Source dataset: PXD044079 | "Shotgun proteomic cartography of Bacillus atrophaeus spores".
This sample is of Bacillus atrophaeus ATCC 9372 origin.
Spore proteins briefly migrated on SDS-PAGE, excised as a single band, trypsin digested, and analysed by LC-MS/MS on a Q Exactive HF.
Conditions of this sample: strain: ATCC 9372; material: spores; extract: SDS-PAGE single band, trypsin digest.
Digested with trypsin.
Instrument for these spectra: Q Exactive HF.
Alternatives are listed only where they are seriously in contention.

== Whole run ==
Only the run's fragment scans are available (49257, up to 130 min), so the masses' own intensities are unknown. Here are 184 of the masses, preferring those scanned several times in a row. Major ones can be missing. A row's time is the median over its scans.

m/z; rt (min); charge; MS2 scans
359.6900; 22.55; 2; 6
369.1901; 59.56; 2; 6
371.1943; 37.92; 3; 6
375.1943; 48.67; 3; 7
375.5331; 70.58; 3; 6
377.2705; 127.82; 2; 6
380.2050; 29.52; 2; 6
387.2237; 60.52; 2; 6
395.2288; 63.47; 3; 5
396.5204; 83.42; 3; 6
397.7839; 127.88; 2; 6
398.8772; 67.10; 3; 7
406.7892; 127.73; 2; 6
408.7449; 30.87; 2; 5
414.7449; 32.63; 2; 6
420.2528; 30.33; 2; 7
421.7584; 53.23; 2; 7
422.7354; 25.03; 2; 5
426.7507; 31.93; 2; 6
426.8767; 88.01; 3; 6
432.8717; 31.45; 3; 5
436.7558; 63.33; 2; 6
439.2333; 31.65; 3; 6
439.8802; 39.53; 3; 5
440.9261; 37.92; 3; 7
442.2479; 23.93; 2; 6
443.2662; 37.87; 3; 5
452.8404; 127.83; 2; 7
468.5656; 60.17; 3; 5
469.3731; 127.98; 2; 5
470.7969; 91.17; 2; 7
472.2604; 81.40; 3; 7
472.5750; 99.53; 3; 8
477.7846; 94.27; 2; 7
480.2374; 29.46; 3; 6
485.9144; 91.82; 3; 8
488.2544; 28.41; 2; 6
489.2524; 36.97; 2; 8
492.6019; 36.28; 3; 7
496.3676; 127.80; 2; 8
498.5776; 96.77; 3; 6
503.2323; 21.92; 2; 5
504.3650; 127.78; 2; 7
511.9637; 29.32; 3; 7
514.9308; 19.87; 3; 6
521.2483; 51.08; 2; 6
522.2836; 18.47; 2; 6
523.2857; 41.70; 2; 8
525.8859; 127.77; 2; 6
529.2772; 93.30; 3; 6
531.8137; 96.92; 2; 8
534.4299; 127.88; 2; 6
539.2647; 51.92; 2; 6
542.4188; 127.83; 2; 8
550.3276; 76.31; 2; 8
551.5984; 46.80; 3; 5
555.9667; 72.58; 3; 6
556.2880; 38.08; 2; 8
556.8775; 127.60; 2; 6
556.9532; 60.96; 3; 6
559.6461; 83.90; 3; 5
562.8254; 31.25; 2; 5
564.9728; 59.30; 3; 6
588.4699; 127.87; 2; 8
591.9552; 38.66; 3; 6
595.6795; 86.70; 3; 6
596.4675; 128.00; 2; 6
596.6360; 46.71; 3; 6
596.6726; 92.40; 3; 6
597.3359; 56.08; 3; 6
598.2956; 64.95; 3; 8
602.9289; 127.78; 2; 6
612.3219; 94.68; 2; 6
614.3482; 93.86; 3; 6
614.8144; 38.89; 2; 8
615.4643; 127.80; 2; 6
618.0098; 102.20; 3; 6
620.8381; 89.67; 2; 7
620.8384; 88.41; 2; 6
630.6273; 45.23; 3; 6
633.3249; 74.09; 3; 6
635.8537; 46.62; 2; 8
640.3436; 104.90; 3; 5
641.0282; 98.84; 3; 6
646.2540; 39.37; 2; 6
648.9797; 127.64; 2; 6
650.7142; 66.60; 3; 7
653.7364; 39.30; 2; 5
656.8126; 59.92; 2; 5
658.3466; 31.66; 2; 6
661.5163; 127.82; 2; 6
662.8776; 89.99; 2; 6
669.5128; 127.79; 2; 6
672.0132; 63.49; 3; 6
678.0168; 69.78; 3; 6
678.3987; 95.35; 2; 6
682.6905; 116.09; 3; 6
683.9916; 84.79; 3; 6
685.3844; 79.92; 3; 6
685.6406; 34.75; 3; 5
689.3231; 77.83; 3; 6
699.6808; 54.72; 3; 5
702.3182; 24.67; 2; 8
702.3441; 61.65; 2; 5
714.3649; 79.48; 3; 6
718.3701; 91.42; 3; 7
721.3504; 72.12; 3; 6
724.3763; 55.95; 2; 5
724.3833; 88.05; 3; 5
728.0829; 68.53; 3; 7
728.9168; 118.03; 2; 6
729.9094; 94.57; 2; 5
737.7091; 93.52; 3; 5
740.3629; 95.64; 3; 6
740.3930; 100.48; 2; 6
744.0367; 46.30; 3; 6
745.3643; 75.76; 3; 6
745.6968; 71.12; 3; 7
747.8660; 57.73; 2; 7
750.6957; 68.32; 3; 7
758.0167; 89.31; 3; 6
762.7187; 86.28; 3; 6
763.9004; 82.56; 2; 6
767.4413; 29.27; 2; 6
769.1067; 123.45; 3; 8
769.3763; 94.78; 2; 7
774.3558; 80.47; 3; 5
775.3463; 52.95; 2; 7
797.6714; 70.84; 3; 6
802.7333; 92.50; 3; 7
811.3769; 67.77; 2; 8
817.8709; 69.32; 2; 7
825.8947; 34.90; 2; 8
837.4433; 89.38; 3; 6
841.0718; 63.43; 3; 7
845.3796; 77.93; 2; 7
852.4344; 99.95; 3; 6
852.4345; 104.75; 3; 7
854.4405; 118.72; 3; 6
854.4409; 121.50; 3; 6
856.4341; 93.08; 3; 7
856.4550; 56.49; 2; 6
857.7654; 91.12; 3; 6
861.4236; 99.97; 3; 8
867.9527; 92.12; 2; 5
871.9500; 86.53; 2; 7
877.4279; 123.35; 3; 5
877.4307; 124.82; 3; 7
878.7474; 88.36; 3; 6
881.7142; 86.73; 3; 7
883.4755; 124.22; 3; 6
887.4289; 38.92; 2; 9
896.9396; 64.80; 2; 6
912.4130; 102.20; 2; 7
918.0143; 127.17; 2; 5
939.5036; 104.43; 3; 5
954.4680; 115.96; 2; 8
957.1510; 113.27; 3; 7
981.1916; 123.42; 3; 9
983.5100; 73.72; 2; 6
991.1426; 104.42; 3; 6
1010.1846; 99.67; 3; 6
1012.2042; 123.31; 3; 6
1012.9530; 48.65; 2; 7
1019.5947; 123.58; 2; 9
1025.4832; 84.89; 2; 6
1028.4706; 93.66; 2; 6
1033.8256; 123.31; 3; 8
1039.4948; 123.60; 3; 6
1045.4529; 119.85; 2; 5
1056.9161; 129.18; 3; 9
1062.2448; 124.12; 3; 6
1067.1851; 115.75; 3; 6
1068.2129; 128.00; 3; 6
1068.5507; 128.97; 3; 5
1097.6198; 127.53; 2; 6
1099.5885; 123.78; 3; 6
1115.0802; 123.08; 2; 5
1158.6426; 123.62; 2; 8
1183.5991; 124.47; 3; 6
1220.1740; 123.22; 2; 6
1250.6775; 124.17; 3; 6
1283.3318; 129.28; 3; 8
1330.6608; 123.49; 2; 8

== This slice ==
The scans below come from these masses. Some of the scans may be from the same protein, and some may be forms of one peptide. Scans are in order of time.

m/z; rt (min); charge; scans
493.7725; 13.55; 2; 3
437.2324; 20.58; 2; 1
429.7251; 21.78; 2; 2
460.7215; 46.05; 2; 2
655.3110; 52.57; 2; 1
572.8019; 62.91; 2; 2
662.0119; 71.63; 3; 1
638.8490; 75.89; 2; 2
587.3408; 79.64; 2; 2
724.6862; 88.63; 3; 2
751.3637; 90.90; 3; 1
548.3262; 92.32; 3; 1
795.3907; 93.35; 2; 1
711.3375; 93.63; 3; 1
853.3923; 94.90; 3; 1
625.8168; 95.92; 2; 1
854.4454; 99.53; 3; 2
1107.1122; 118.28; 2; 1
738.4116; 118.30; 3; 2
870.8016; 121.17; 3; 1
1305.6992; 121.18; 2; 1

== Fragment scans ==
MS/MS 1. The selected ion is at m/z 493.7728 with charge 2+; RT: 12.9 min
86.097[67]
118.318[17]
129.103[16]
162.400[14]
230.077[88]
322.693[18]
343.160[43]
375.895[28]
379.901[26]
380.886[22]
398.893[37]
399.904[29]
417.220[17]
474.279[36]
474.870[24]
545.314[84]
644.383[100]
Rank 1: NDIVANGRK [0.99]
Protein: lipoate--protein ligase (BATR1942_02735, A0ABM5LUJ0)
Annotation: 474.28 y4, 545.31 y5, 644.38 y6, 322.69 y6²⁺, 230.08 b2, 343.16 b3, 129.10 y1-H2O, 86.10 L/I immonium

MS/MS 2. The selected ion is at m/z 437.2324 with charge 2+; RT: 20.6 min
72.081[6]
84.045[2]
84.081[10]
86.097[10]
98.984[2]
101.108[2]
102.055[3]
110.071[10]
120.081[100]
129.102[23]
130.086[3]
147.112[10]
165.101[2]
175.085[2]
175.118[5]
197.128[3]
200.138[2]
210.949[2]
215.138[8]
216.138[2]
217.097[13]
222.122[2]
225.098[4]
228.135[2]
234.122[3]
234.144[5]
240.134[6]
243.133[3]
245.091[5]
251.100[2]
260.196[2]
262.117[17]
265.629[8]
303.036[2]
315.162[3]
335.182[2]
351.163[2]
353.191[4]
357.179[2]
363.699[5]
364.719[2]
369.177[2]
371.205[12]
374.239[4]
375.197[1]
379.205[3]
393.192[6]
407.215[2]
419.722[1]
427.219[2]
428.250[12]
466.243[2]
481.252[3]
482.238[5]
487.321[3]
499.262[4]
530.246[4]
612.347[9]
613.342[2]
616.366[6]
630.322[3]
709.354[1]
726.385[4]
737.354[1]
Rank 1: FNLQHSK [0.99]
Protein: lipoate--protein ligase (BATR1942_02735, A0ABM5LUJ0)
Annotation: 147.11 y1, 234.14 y2, 371.21 y3, 499.26 y4, 612.35 y5, 726.39 y6, 363.70 y6²⁺, 262.12 b2, 375.20 b3, 129.10 y1-H2O, 130.09 y1-NH3, 216.14 y2-H2O, 353.19 y3-H2O, 481.25 y4-H2O, 482.24 y4-NH3, 245.09 b2-NH3, 709.35 b6-H2O, 234.12 a2, 200.14 int NL-CO, 225.10 int HS, 228.14 int NL, 379.21 int LQH, 466.24 int LQHS, 84.05 Q-NH3 immonium, 84.08 K-NH3 immonium, 86.10 L/I immonium, 101.11 K immonium, 110.07 H immonium, 120.08 F immonium

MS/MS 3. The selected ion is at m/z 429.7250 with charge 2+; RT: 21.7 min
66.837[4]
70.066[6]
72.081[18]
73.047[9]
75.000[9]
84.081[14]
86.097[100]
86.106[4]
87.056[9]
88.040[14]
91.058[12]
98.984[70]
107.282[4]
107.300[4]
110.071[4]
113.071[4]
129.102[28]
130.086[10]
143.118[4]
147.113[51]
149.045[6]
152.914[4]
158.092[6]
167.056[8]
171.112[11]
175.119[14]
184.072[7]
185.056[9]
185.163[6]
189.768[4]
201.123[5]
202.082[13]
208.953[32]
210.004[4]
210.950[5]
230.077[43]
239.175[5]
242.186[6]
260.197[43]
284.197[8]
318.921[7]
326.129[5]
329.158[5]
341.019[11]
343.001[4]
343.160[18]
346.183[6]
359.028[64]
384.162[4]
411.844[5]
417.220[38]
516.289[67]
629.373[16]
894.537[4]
Relative to scan 1, this peptide measures about 128.10 Da lighter. Shared peaks include scan 1's b2 and b3. Shifted by that mass: scan 1's y4 to 346.18 (y3 here), y5 to 417.22 (y4 here), y6 to 516.29 (y5 here).
Rank 1: NDIVANGR [0.99]
Protein: lipoate--protein ligase (BATR1942_02735, A0ABM5LUJ0)
Annotation: 175.12 y1, 346.18 y3, 417.22 y4, 516.29 y5, 629.37 y6, 230.08 b2, 343.16 b3, 158.09 y1-NH3, 329.16 y3-NH3, 87.06 a1, 202.08 a2, 143.12 int VA-CO, 171.11 int VA, 284.20 int IVA, 72.08 V immonium, 86.10 L/I immonium, 88.04 D immonium

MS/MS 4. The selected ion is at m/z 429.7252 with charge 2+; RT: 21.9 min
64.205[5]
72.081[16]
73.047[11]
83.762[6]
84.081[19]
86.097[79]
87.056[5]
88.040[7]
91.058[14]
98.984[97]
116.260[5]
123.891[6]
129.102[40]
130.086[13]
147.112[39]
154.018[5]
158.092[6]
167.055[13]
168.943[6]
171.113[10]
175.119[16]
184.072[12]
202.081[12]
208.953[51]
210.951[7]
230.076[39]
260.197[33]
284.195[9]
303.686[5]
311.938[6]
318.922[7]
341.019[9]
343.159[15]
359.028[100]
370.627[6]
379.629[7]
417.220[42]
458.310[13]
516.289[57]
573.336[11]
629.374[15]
Same precursor as scan 3 and at about the same time. The peaks in common include scan 3's b2, b3, y1, y4, y5 and y6.
Rank 1: NDIVANGR [0.99]
Protein: lipoate--protein ligase (BATR1942_02735, A0ABM5LUJ0)
Annotation: 175.12 y1, 417.22 y4, 516.29 y5, 629.37 y6, 230.08 b2, 343.16 b3, 158.09 y1-NH3, 87.06 a1, 202.08 a2, 284.20 int IVA, 72.08 V immonium, 86.10 L/I immonium, 88.04 D immonium

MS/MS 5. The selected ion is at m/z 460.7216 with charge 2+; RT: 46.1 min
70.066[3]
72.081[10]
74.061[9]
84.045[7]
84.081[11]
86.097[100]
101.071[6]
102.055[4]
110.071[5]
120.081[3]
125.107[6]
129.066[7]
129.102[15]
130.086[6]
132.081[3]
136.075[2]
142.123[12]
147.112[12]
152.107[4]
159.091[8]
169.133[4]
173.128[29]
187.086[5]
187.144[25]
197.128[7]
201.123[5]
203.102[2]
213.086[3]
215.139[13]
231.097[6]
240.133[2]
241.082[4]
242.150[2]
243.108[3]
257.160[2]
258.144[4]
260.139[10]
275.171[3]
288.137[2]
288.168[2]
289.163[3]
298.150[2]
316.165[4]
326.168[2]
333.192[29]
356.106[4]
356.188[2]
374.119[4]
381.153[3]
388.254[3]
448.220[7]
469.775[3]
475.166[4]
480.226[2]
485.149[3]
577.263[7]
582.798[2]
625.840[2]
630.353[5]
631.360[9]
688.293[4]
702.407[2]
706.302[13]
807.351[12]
Rank 1: LTEEDWK [0.99]
Protein: lipoate--protein ligase (BATR1942_02735, A0ABM5LUJ0)
Annotation: 147.11 y1, 333.19 y2, 448.22 y3, 577.26 y4, 706.30 y5, 807.35 y6, 215.14 b2, 129.10 y1-H2O, 130.09 y1-NH3, 316.17 y2-NH3, 688.29 y5-H2O, 197.13 b2-H2O, 326.17 b3-H2O, 187.14 a2, 203.10 int TE-CO, 213.09 int TE-H2O, 231.10 int TE, 356.11 int EED-H2O, 374.12 int EED, 475.17 int TEED, 74.06 T immonium, 84.05 E-H2O immonium, 84.08 K-NH3 immonium, 86.10 L/I immonium, 102.06 E immonium, 159.09 W immonium

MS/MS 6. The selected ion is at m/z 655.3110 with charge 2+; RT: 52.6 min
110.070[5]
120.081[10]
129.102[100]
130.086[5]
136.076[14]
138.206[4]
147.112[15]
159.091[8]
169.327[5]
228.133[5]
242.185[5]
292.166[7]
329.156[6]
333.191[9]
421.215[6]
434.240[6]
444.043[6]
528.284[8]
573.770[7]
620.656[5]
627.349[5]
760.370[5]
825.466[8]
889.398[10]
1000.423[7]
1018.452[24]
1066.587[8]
Rank 1: YKEEYYTWK [0.99]
Protein: Spore coat protein C (BATR1942_07445, A0ABN3ZAM3)
Annotation: 147.11 y1, 333.19 y2, 434.24 y3, 760.37 y5, 889.40 y6, 1018.45 y7, 573.77 y8²⁺, 292.17 b2, 421.22 b3, 129.10 y1-H2O, 130.09 y1-NH3, 1000.42 y7-H2O, 136.08 Y immonium, 159.09 W immonium

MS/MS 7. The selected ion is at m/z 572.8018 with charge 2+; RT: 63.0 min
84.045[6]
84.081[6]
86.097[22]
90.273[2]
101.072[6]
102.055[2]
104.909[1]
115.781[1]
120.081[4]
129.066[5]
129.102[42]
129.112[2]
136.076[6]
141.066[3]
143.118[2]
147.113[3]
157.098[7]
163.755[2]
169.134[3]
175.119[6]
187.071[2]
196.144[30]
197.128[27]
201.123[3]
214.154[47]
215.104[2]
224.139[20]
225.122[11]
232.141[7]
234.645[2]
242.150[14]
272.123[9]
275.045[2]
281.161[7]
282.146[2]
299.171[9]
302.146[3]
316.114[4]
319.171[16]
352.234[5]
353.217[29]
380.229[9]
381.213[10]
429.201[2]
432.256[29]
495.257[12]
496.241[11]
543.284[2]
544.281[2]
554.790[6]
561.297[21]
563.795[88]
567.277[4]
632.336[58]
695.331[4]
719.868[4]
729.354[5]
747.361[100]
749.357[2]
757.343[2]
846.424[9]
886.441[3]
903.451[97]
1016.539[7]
Rank 1: QLGVDAELSGR [0.99]
Protein: lipoate--protein ligase (BATR1942_02735, A0ABM5LUJ0)
Annotation: 175.12 y1, 232.14 y2, 319.17 y3, 432.26 y4, 561.30 y5, 632.34 y6, 747.36 y7, 846.42 y8, 903.45 y9, 1016.54 y10, 242.15 b2, 299.17 b3, 302.15 y3-NH3, 543.28 y5-H2O, 729.35 y7-H2O, 224.14 b2-H2O, 225.12 b2-NH3, 281.16 b3-H2O, 282.15 b3-NH3, 380.23 b4-H2O, 381.21 b4-NH3, 495.26 b5-H2O, 496.24 b5-NH3, 567.28 b6-NH3, 695.33 b7-H2O, 101.07 a1, 214.15 a2, 563.80 parent-H2O²⁺, 129.10 int GV-CO, 157.10 int GV, 187.07 int DA, 201.12 int LS, 215.10 int VD, 272.12 int GVD, 316.11 int DAE, 429.20 int DAEL, 84.05 E-H2O immonium, 86.10 L/I immonium, 102.06 E immonium, 129.11 R immonium

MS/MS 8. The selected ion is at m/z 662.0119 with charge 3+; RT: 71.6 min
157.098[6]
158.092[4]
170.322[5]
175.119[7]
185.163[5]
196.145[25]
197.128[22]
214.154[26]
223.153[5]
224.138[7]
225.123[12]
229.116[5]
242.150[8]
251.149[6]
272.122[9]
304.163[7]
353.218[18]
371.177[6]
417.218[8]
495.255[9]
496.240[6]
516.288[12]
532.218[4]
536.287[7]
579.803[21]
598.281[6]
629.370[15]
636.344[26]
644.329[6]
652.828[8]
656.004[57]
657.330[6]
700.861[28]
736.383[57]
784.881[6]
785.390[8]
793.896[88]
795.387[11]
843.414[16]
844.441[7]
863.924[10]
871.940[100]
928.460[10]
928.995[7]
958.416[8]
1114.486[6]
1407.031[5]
Relative to scan 4, the neutral mass is about 1125.58 Da heavier. The peaks in common include scan 4's y1, y4, y5 and y6.
Rank 1: QLGVDAELSGRNDIVANGR [0.99]
Protein: lipoate--protein ligase (BATR1942_02735, A0ABM5LUJ0)
Annotation: 175.12 y1, 417.22 y4, 516.29 y5, 629.37 y6, 536.29 y10²⁺, 579.80 y11²⁺, 636.34 y12²⁺, 700.86 y13²⁺, 736.38 y14²⁺, 793.90 y15²⁺, 871.94 y17²⁺, 242.15 b2, 158.09 y1-NH3, 785.39 y15-NH3²⁺, 224.14 b2-H2O, 225.12 b2-NH3, 495.26 b5-H2O, 496.24 b5-NH3, 214.15 a2, 656.00 parent-H2O³⁺, 157.10 int GV, 229.12 int DI, 272.12 int GVD

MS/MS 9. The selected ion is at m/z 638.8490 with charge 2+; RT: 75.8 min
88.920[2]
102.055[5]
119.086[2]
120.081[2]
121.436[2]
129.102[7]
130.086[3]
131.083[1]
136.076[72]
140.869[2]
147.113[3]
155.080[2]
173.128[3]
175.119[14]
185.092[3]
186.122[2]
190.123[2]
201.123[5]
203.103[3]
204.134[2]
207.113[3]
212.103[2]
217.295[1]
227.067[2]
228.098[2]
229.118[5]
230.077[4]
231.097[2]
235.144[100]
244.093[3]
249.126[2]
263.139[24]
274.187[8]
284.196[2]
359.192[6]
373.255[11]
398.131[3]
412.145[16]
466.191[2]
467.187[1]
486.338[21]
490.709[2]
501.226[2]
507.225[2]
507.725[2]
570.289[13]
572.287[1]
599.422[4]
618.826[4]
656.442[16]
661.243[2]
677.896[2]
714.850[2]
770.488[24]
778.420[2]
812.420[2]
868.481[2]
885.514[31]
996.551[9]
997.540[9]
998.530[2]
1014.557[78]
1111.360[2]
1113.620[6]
Rank 1: YVEDNGIIVVR [0.99]
Protein: lipoate--protein ligase (BATR1942_02735, A0ABM5LUJ0)
Annotation: 175.12 y1, 274.19 y2, 373.26 y3, 486.34 y4, 599.42 y5, 656.44 y6, 770.49 y7, 885.51 y8, 1014.56 y9, 1113.62 y10, 263.14 b2, 868.48 y8-NH3, 996.55 y9-H2O, 997.54 y9-NH3, 661.24 b6-NH3, 235.14 a2, 201.12 int VE-CO, 229.12 int VE, 230.08 int DN, 284.20 int GII, 102.06 E immonium, 136.08 Y immonium

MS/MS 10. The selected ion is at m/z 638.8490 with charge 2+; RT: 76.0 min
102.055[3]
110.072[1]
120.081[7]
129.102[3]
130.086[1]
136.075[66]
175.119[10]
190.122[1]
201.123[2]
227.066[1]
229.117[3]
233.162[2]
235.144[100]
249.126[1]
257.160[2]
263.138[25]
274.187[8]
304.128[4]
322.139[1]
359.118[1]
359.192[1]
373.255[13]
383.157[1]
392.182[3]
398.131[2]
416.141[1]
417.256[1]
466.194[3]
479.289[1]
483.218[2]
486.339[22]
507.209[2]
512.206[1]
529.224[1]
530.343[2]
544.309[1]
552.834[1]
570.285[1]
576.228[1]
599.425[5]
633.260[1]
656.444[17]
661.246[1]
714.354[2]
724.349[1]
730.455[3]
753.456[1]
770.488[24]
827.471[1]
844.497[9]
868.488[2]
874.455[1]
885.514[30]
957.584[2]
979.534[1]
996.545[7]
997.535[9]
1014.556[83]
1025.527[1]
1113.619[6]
The same precursor as scan 9 and at about the same time. Recurring here: that scan's y3, y4, y5, y6, y7, y8, y9 and y10.
Rank 1: YVEDNGIIVVR [0.99]
Protein: lipoate--protein ligase (BATR1942_02735, A0ABM5LUJ0)
Annotation: 175.12 y1, 274.19 y2, 373.26 y3, 486.34 y4, 599.43 y5, 656.44 y6, 770.49 y7, 885.51 y8, 1014.56 y9, 1113.62 y10, 263.14 b2, 392.18 b3, 507.21 b4, 257.16 y2-NH3, 753.46 y7-NH3, 868.49 y8-NH3, 996.55 y9-H2O, 997.54 y9-NH3, 661.25 b6-NH3, 235.14 a2, 201.12 int VE-CO, 229.12 int VE, 359.12 int EDN, 416.14 int EDNG, 102.06 E immonium, 136.08 Y immonium

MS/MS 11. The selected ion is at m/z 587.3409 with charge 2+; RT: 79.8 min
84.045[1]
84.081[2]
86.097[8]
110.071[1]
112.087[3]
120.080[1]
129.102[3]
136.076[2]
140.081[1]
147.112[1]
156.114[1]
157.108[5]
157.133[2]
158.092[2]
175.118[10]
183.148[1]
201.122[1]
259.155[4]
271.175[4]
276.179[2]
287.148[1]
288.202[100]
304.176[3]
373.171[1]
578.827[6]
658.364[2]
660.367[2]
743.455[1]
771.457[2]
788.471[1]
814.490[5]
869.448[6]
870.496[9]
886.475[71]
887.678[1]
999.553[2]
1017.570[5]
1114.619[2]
Rank 1: RFPIGSIDLR [0.99]
Protein: lipoate--protein ligase (BATR1942_02735, A0ABM5LUJ0)
Annotation: 175.12 y1, 288.20 y2, 660.37 y6, 870.50 y8, 1017.57 y9, 304.18 b2, 658.36 b6, 771.46 b7, 886.48 b8, 999.55 b9, 157.11 y1-H2O, 158.09 y1-NH3, 271.18 y2-NH3, 287.15 b2-NH3, 869.45 b8-NH3, 276.18 a2, 743.46 a7, 578.83 parent-NH3²⁺, 201.12 int SI, 373.17 int GSID, 86.10 L/I immonium, 112.09 R-NH3 immonium, 120.08 F immonium

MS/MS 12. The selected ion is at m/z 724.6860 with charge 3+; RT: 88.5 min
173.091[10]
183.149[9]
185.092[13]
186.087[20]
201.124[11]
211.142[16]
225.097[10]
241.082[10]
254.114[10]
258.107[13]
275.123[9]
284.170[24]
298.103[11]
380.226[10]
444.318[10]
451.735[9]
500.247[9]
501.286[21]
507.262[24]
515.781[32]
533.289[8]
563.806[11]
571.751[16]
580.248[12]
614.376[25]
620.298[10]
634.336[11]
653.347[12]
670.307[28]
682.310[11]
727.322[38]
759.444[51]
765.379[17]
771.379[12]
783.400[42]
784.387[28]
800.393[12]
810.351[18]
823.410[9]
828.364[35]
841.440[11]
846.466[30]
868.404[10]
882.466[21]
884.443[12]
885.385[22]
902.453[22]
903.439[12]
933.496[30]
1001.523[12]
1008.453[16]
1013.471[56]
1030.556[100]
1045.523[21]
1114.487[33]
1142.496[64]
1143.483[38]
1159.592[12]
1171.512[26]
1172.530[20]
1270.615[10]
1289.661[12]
Rank 1: MREYFTGQEPSSPSMALLK [0.99]
Protein: YphP (BATR1942_08780, A0ABM5LXP6)
Annotation: 444.32 y4, 759.44 y7, 380.23 y7²⁺, 846.47 y8, 933.50 y9, 1030.56 y10, 515.78 y10²⁺, 1159.59 y11, 580.25 b4, 727.32 b5, 828.36 b6, 885.39 b7, 1142.50 b9, 571.75 b9²⁺, 1013.47 b18²⁺, 507.26 y10-NH3²⁺, 1270.62 y12-NH3, 810.35 b6-H2O, 1114.49 a9, 185.09 int PS, 186.09 int GQ, 258.11 int QE
Likely interfering peptide: TALKQDQLDLYVIGDVDHK (3+, m/z 724.38): 173.09 b2, 284.17 y2, 783.40 y7, 882.47 y8, 1045.52 y9, 1289.66 b11

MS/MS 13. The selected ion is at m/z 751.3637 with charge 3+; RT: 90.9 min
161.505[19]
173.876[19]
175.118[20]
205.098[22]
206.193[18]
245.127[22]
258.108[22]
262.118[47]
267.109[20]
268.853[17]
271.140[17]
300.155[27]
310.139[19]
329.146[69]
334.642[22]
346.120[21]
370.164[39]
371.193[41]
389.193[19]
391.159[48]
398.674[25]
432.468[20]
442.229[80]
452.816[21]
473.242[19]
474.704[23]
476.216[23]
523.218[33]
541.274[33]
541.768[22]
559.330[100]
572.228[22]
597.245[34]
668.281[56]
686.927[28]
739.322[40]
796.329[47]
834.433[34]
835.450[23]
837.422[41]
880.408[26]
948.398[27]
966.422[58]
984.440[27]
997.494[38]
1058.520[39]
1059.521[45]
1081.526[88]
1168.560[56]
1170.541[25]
Rank 1: unassigned

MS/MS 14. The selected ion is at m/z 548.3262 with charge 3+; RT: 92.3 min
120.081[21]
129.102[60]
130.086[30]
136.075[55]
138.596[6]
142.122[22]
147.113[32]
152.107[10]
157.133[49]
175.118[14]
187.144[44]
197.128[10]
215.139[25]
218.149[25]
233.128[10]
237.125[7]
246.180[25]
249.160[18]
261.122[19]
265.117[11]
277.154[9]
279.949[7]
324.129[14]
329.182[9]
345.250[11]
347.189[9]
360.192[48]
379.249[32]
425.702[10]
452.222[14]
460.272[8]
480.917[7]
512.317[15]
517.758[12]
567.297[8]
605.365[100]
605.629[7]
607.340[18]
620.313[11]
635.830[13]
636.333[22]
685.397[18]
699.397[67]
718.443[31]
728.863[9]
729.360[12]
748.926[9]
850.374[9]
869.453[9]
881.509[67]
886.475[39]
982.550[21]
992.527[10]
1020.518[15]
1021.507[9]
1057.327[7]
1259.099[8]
Rank 1: RFPIGSIDLRLEVK [0.60]
Protein: lipoate--protein ligase (BATR1942_02735, A0ABM5LUJ0), if the peptide is right
Annotation: 147.11 y1, 246.18 y2, 379.25 y6²⁺, 886.48 b8, 699.40 b12²⁺, 748.93 b13²⁺, 129.10 y1-H2O, 130.09 y1-NH3, 869.45 b8-NH3, 512.32 int LRLE, 120.08 F immonium

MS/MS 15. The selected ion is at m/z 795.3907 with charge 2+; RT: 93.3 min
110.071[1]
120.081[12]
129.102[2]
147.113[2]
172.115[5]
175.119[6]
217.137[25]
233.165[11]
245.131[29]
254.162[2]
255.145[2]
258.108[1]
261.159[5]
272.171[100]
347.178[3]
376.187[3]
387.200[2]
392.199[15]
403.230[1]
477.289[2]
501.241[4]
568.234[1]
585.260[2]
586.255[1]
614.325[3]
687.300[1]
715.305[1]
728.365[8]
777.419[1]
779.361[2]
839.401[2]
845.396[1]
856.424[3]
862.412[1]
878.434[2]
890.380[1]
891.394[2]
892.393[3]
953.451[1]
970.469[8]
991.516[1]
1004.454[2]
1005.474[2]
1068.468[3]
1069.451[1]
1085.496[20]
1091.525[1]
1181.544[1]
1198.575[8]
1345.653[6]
Rank 1: MLFIDNQNINDPR [0.99]
Protein: lipoate--protein ligase (BATR1942_02735, A0ABM5LUJ0)
Annotation: 175.12 y1, 272.17 y2, 387.20 y3, 501.24 y4, 614.33 y5, 728.37 y6, 856.42 y7, 970.47 y8, 1085.50 y9, 1198.58 y10, 1345.65 y11, 245.13 b2, 392.20 b3, 862.41 b7, 254.16 y2-H2O, 255.15 y2-NH3, 839.40 y7-NH3, 953.45 y8-NH3, 1068.47 y9-NH3, 1181.54 y10-NH3, 217.14 a2, 233.17 int LF-CO, 261.16 int LF, 376.19 int FID, 120.08 F immonium

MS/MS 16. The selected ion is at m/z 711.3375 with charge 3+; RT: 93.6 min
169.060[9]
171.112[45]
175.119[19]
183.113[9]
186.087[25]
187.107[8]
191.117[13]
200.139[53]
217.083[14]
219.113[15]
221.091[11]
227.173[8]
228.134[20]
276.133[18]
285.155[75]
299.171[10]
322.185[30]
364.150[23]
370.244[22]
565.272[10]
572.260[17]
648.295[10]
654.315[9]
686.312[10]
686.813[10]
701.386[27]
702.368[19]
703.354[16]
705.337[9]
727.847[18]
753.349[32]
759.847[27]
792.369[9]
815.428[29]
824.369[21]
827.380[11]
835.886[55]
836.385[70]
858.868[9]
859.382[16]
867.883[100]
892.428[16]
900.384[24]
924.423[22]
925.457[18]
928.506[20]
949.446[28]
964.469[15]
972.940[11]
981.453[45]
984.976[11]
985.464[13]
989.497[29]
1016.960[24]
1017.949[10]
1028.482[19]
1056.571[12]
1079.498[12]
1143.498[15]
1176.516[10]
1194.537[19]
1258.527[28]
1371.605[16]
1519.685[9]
Rank 1: VANISEFLDDKM(ox)STNEFR [0.99]
Protein: lipoate--protein ligase (BATR1942_02735, A0ABM5LUJ0)
Annotation: 175.12 y1, 322.19 y2, 565.27 y4, 753.35 y6, 900.38 y7, 1028.48 y8, 1143.50 y9, 572.26 y9²⁺, 1258.53 y10, 1371.61 y11, 686.31 y11²⁺, 759.85 y12²⁺, 824.37 y13²⁺, 867.88 y14²⁺, 924.42 y15²⁺, 981.45 y16²⁺, 1016.96 y17²⁺, 171.11 b2, 285.16 b3, 989.50 b9, 836.39 y7-CH4SO, 1194.54 y10-CH4SO, 654.32 y11-CH4SO²⁺, 727.85 y12-CH4SO²⁺, 792.37 y13-CH4SO²⁺, 835.89 y14-CH4SO²⁺, 858.87 y14-H2O²⁺, 859.38 y14-NH3²⁺, 892.43 y15-CH4SO²⁺, 949.45 y16-CH4SO²⁺, 972.94 y16-NH3²⁺, 705.34 parent-H2O³⁺, 186.09 int AN, 200.14 int NI-CO, 217.08 int SE, 228.13 int NI, 299.17 int ANI, 364.15 int SEF, 686.81 y11²⁺ isotope
Likely interfering peptide: AFFQLNPEQTVK (2+, m/z 711.38): 219.11 b2, 701.39 y6, 815.43 y7, 928.51 y8, 1056.57 y9

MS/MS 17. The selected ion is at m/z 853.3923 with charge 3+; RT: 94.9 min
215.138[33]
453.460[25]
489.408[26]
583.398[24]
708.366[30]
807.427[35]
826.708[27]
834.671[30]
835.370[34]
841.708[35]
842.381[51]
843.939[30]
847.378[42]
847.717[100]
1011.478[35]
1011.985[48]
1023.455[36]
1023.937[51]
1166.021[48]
Rank 1: no confident match

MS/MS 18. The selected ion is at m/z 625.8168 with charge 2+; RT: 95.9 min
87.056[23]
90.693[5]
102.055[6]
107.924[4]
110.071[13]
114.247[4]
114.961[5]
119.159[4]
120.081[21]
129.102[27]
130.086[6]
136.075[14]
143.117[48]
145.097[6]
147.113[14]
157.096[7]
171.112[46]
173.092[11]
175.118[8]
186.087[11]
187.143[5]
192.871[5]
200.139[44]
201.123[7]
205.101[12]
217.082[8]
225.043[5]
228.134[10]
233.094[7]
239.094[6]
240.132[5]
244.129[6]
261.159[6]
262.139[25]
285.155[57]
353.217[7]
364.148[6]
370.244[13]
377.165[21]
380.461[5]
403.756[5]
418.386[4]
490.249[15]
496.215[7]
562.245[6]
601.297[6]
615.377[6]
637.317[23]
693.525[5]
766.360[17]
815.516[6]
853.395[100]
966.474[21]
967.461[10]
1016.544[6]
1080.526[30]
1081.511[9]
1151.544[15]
Relative to scan 16, this peptide measures about 881.37 Da lighter. The peaks in common include scan 16's b2 and b3. Shifted by that mass: scan 16's y8 to 147.11 (y1 here), y10 to 377.17 (y3 here).
Rank 1: VANISEFLDDK [0.99]
Protein: lipoate--protein ligase (BATR1942_02735, A0ABM5LUJ0)
Annotation: 147.11 y1, 262.14 y2, 377.17 y3, 490.25 y4, 637.32 y5, 766.36 y6, 853.40 y7, 966.47 y8, 1080.53 y9, 1151.54 y10, 171.11 b2, 285.16 b3, 129.10 y1-H2O, 130.09 y1-NH3, 244.13 y2-H2O, 143.12 a2, 186.09 int AN, 200.14 int NI-CO, 201.12 int IS, 217.08 int SE, 228.13 int NI, 261.16 int FL, 364.15 int SEF, 87.06 N immonium, 102.06 E immonium, 120.08 F immonium

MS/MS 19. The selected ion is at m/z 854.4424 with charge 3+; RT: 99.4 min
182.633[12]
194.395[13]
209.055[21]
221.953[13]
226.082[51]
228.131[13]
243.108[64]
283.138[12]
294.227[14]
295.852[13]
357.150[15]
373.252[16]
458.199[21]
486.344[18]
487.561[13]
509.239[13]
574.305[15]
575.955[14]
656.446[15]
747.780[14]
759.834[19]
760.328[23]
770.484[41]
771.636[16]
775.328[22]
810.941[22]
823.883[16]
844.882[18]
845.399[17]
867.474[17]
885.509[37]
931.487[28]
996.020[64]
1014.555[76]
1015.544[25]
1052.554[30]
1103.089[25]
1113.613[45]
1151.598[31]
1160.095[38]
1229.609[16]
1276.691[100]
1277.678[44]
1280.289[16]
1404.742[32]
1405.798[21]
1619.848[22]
Relative to scan 9, the neutral mass is about 1284.62 Da heavier. The peaks in common include that scan's y3, y4, y6, y7, y8, y9 and y10.
Rank 1: NQNTIEEINTKYVEDNGIIVVR [0.99]
Protein: lipoate--protein ligase (BATR1942_02735, A0ABM5LUJ0)
Annotation: 373.25 y3, 486.34 y4, 656.45 y6, 770.48 y7, 885.51 y8, 1014.56 y9, 1113.61 y10, 1276.69 y11, 1619.85 y14, 931.49 y16²⁺, 996.02 y17²⁺, 1052.55 y18²⁺, 1103.09 y19²⁺, 1160.10 y20²⁺, 243.11 b2, 357.15 b3, 458.20 b4, 1151.60 y20-NH3²⁺, 226.08 b2-NH3, 228.13 int IN

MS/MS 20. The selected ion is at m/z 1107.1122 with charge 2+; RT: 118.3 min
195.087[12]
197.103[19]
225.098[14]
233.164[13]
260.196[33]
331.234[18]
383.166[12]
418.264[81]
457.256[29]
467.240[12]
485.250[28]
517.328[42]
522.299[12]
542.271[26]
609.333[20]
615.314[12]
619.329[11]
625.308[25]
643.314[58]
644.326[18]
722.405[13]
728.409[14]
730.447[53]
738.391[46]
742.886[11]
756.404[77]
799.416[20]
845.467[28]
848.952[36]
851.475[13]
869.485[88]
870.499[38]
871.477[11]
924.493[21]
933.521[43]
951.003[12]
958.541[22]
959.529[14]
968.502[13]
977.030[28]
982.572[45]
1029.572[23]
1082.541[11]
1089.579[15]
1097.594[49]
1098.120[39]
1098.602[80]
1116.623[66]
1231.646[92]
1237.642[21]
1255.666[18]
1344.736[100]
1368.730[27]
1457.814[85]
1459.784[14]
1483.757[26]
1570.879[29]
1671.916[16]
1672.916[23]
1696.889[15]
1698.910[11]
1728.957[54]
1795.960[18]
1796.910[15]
Rank 1: IFSHGTLLLDSAIDNVVSALK [0.99]
Protein: lipoate--protein ligase (BATR1942_02735, A0ABM5LUJ0)
Annotation: 260.20 y2, 331.23 y3, 418.26 y4, 517.33 y5, 730.45 y7, 845.47 y8, 958.54 y9, 1116.62 y11, 1231.65 y12, 1344.74 y13, 1457.81 y14, 1570.88 y15, 1728.96 y17, 933.52 y18²⁺, 977.03 y19²⁺, 485.25 b4, 542.27 b5, 643.31 b6, 756.40 b7, 869.49 b8, 982.57 b9, 1097.59 b10, 1255.67 b12, 1368.73 b13, 1483.76 b14, 799.42 b15²⁺, 1696.89 b16, 848.95 b16²⁺, 1795.96 b17, 467.24 b4-H2O, 625.31 b6-H2O, 738.39 b7-H2O, 851.48 b8-H2O, 1237.64 b12-H2O, 619.33 b12-H2O²⁺, 968.50 b19-H2O²⁺, 233.16 a2, 457.26 a4, 728.41 a7, 1098.12 parent-H2O²⁺, 1098.60 parent-NH3²⁺, 195.09 int HG, 197.10 int SH-CO, 225.10 int SH, 383.17 int SHGT

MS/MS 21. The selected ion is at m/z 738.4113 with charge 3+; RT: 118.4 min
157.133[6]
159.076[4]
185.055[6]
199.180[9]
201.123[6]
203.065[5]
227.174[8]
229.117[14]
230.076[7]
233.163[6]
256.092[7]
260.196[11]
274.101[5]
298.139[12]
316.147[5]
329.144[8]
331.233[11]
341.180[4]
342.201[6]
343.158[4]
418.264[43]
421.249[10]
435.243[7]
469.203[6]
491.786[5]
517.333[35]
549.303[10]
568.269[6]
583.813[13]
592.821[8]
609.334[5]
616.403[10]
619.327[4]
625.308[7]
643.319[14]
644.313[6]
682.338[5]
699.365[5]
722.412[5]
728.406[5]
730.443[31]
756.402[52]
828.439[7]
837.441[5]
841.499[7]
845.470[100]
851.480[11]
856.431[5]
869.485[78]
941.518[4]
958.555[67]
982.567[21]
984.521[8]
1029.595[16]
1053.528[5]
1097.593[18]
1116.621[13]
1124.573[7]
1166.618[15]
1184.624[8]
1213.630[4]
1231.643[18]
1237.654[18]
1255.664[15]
The same neutral mass as scan 20, in a different charge state and at about the same time. Recurring here: scan 20's y3, y4, y5, y7, y8, y9, y11 and y12.
Rank 1: IFSHGTLLLDSAIDNVVSALK [0.99]
Protein: lipoate--protein ligase (BATR1942_02735, A0ABM5LUJ0)
Annotation: 260.20 y2, 331.23 y3, 418.26 y4, 517.33 y5, 616.40 y6, 730.44 y7, 845.47 y8, 958.56 y9, 1029.60 y10, 1116.62 y11, 1231.64 y12, 643.32 b6, 756.40 b7, 869.49 b8, 435.24 b8²⁺, 982.57 b9, 491.79 b9²⁺, 1097.59 b10, 549.30 b10²⁺, 1184.62 b11, 592.82 b11²⁺, 1255.66 b12, 201.12 y4-NH3²⁺, 828.44 y8-NH3, 941.52 y9-NH3, 1213.63 y12-H2O, 625.31 b6-H2O, 851.48 b8-H2O, 1166.62 b11-H2O, 583.81 b11-H2O²⁺, 1237.65 b12-H2O, 619.33 b12-H2O²⁺, 233.16 a2, 728.41 a7, 159.08 int GT, 185.06 int DS-H2O, 199.18 int LL-CO, 203.07 int DS, 227.17 int LL, 229.12 int LD, 230.08 int DN, 256.09 int DSA-H2O, 274.10 int DSA, 298.14 int LDS-H2O, 316.15 int LDS, 329.14 int DNV, 342.20 int LLD, 343.16 int IDN

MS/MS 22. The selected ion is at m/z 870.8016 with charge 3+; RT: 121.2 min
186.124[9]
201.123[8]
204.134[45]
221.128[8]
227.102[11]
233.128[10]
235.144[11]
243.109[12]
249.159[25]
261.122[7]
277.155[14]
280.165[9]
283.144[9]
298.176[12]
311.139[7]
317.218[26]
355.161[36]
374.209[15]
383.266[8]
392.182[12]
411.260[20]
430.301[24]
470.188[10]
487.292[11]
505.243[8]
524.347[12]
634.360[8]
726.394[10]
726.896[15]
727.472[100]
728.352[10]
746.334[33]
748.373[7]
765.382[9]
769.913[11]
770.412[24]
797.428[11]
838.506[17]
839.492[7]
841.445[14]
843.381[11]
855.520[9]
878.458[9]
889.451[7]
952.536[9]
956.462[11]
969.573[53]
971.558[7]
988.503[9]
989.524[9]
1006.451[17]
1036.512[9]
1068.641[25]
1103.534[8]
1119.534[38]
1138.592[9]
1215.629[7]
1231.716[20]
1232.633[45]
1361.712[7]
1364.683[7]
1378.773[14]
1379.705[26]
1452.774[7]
Rank 1: YLDPEQPYLLFYVNQPSIIIGK [0.99]
Protein: lipoate--protein ligase (BATR1942_02735, A0ABM5LUJ0)
Annotation: 204.13 y2, 317.22 y3, 430.30 y4, 727.47 y7, 969.57 y9, 1068.64 y10, 1231.72 y11, 1378.77 y12, 277.16 b2, 392.18 b3, 746.33 b6, 843.38 b7, 1006.45 b8, 1119.53 b9, 186.12 y2-H2O, 838.51 y8-NH3, 952.54 y9-NH3, 249.16 a2, 201.12 int SI, 227.10 int PE, 233.13 int PY-CO, 243.11 int NQ, 261.12 int PY, 280.17 int PSI-H2O, 283.14 int FY-CO, 298.18 int PSI, 311.14 int FY, 355.16 int PEQ, 374.21 int PYL, 411.26 int PSII, 470.19 int DPEQ, 487.29 int PYLL, 505.24 int YVNQ, 524.35 int PSIII, 634.36 int PYLLF, 797.43 int PYLLFY

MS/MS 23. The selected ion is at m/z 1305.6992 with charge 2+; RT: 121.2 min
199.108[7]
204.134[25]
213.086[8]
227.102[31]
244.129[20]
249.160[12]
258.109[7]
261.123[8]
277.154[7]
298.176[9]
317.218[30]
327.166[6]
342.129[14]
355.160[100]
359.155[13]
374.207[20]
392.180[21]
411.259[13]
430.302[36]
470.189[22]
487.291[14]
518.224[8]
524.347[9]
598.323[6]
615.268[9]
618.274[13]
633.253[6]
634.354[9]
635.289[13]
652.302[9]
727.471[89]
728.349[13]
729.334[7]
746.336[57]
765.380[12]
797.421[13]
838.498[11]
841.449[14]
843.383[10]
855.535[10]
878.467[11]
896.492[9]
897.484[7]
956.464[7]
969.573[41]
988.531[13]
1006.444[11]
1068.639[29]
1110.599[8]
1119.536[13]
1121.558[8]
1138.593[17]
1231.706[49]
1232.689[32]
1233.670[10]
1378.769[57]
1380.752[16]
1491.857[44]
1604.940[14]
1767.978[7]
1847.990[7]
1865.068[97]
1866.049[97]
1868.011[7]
The same neutral mass as scan 22, at another charge and at about the same time. The peaks in common include that scan's y2, y3, y4, y7, y9, y10, y11 and y12.
Rank 1: YLDPEQPYLLFYVNQPSIIIGK [0.99]
Protein: lipoate--protein ligase (BATR1942_02735, A0ABM5LUJ0)
Annotation: 204.13 y2, 317.22 y3, 430.30 y4, 727.47 y7, 855.54 y8, 969.57 y9, 1068.64 y10, 1231.71 y11, 1378.77 y12, 1491.86 y13, 1604.94 y14, 1865.07 y16, 277.15 b2, 392.18 b3, 618.27 b5, 746.34 b6, 843.38 b7, 1006.44 b8, 1119.54 b9, 838.50 y8-NH3, 249.16 a2, 199.11 int PE-CO, 213.09 int DP, 227.10 int PE, 258.11 int EQ, 261.12 int PY, 298.18 int PSI, 342.13 int DPE, 355.16 int PEQ, 374.21 int PYL, 411.26 int PSII, 470.19 int DPEQ, 487.29 int PYLL, 518.22 int EQPY, 524.35 int PSIII, 797.42 int PYLLFY

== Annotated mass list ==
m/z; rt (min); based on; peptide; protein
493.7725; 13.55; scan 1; NDIVANGRK; lipoate--protein ligase (A0ABM5LUJ0)
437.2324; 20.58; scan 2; FNLQHSK; lipoate--protein ligase (A0ABM5LUJ0)
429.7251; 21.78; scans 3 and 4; NDIVANGR; lipoate--protein ligase (A0ABM5LUJ0)
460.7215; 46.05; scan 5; LTEEDWK; lipoate--protein ligase (A0ABM5LUJ0)
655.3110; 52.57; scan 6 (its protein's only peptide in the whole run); YKEEYYTWK; Spore coat protein C (A0ABN3ZAM3) (rests on one peptide)
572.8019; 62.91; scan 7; QLGVDAELSGR; lipoate--protein ligase (A0ABM5LUJ0)
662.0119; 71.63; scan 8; QLGVDAELSGRNDIVANGR; lipoate--protein ligase (A0ABM5LUJ0)
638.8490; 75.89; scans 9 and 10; YVEDNGIIVVR; lipoate--protein ligase (A0ABM5LUJ0)
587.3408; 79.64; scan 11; RFPIGSIDLR; lipoate--protein ligase (A0ABM5LUJ0)
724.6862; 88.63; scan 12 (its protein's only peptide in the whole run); MREYFTGQEPSSPSMALLK; YphP (A0ABM5LXP6) (rests on one peptide)
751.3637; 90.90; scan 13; unassigned; -
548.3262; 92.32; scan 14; RFPIGSIDLRLEVK (uncertain); lipoate--protein ligase (A0ABM5LUJ0), if the peptide is right
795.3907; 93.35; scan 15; MLFIDNQNINDPR; lipoate--protein ligase (A0ABM5LUJ0)
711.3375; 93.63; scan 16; VANISEFLDDKM(ox)STNEFR; lipoate--protein ligase (A0ABM5LUJ0)
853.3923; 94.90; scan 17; unassigned; -
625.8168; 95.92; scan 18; VANISEFLDDK; lipoate--protein ligase (A0ABM5LUJ0)
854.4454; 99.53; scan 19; NQNTIEEINTKYVEDNGIIVVR; lipoate--protein ligase (A0ABM5LUJ0)
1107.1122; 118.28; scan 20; IFSHGTLLLDSAIDNVVSALK; lipoate--protein ligase (A0ABM5LUJ0)
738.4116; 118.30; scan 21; IFSHGTLLLDSAIDNVVSALK; lipoate--protein ligase (A0ABM5LUJ0)
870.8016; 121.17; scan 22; YLDPEQPYLLFYVNQPSIIIGK; lipoate--protein ligase (A0ABM5LUJ0)
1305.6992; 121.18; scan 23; YLDPEQPYLLFYVNQPSIIIGK; lipoate--protein ligase (A0ABM5LUJ0)

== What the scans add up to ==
- Scans 1, 2, 3, 4, 5, 7, 8, 9, 10, 11, 15, 16, 18, 19, 20, 21, 22 and 23: 14 peptides of lipoate--protein ligase (BATR1942_02735, A0ABM5LUJ0). These scans cover residues 1-13, 25-68, 112-131, 144-164, 182-199, 220-226 and 249-265 of its 331 residues. Scan 14 may belong here too.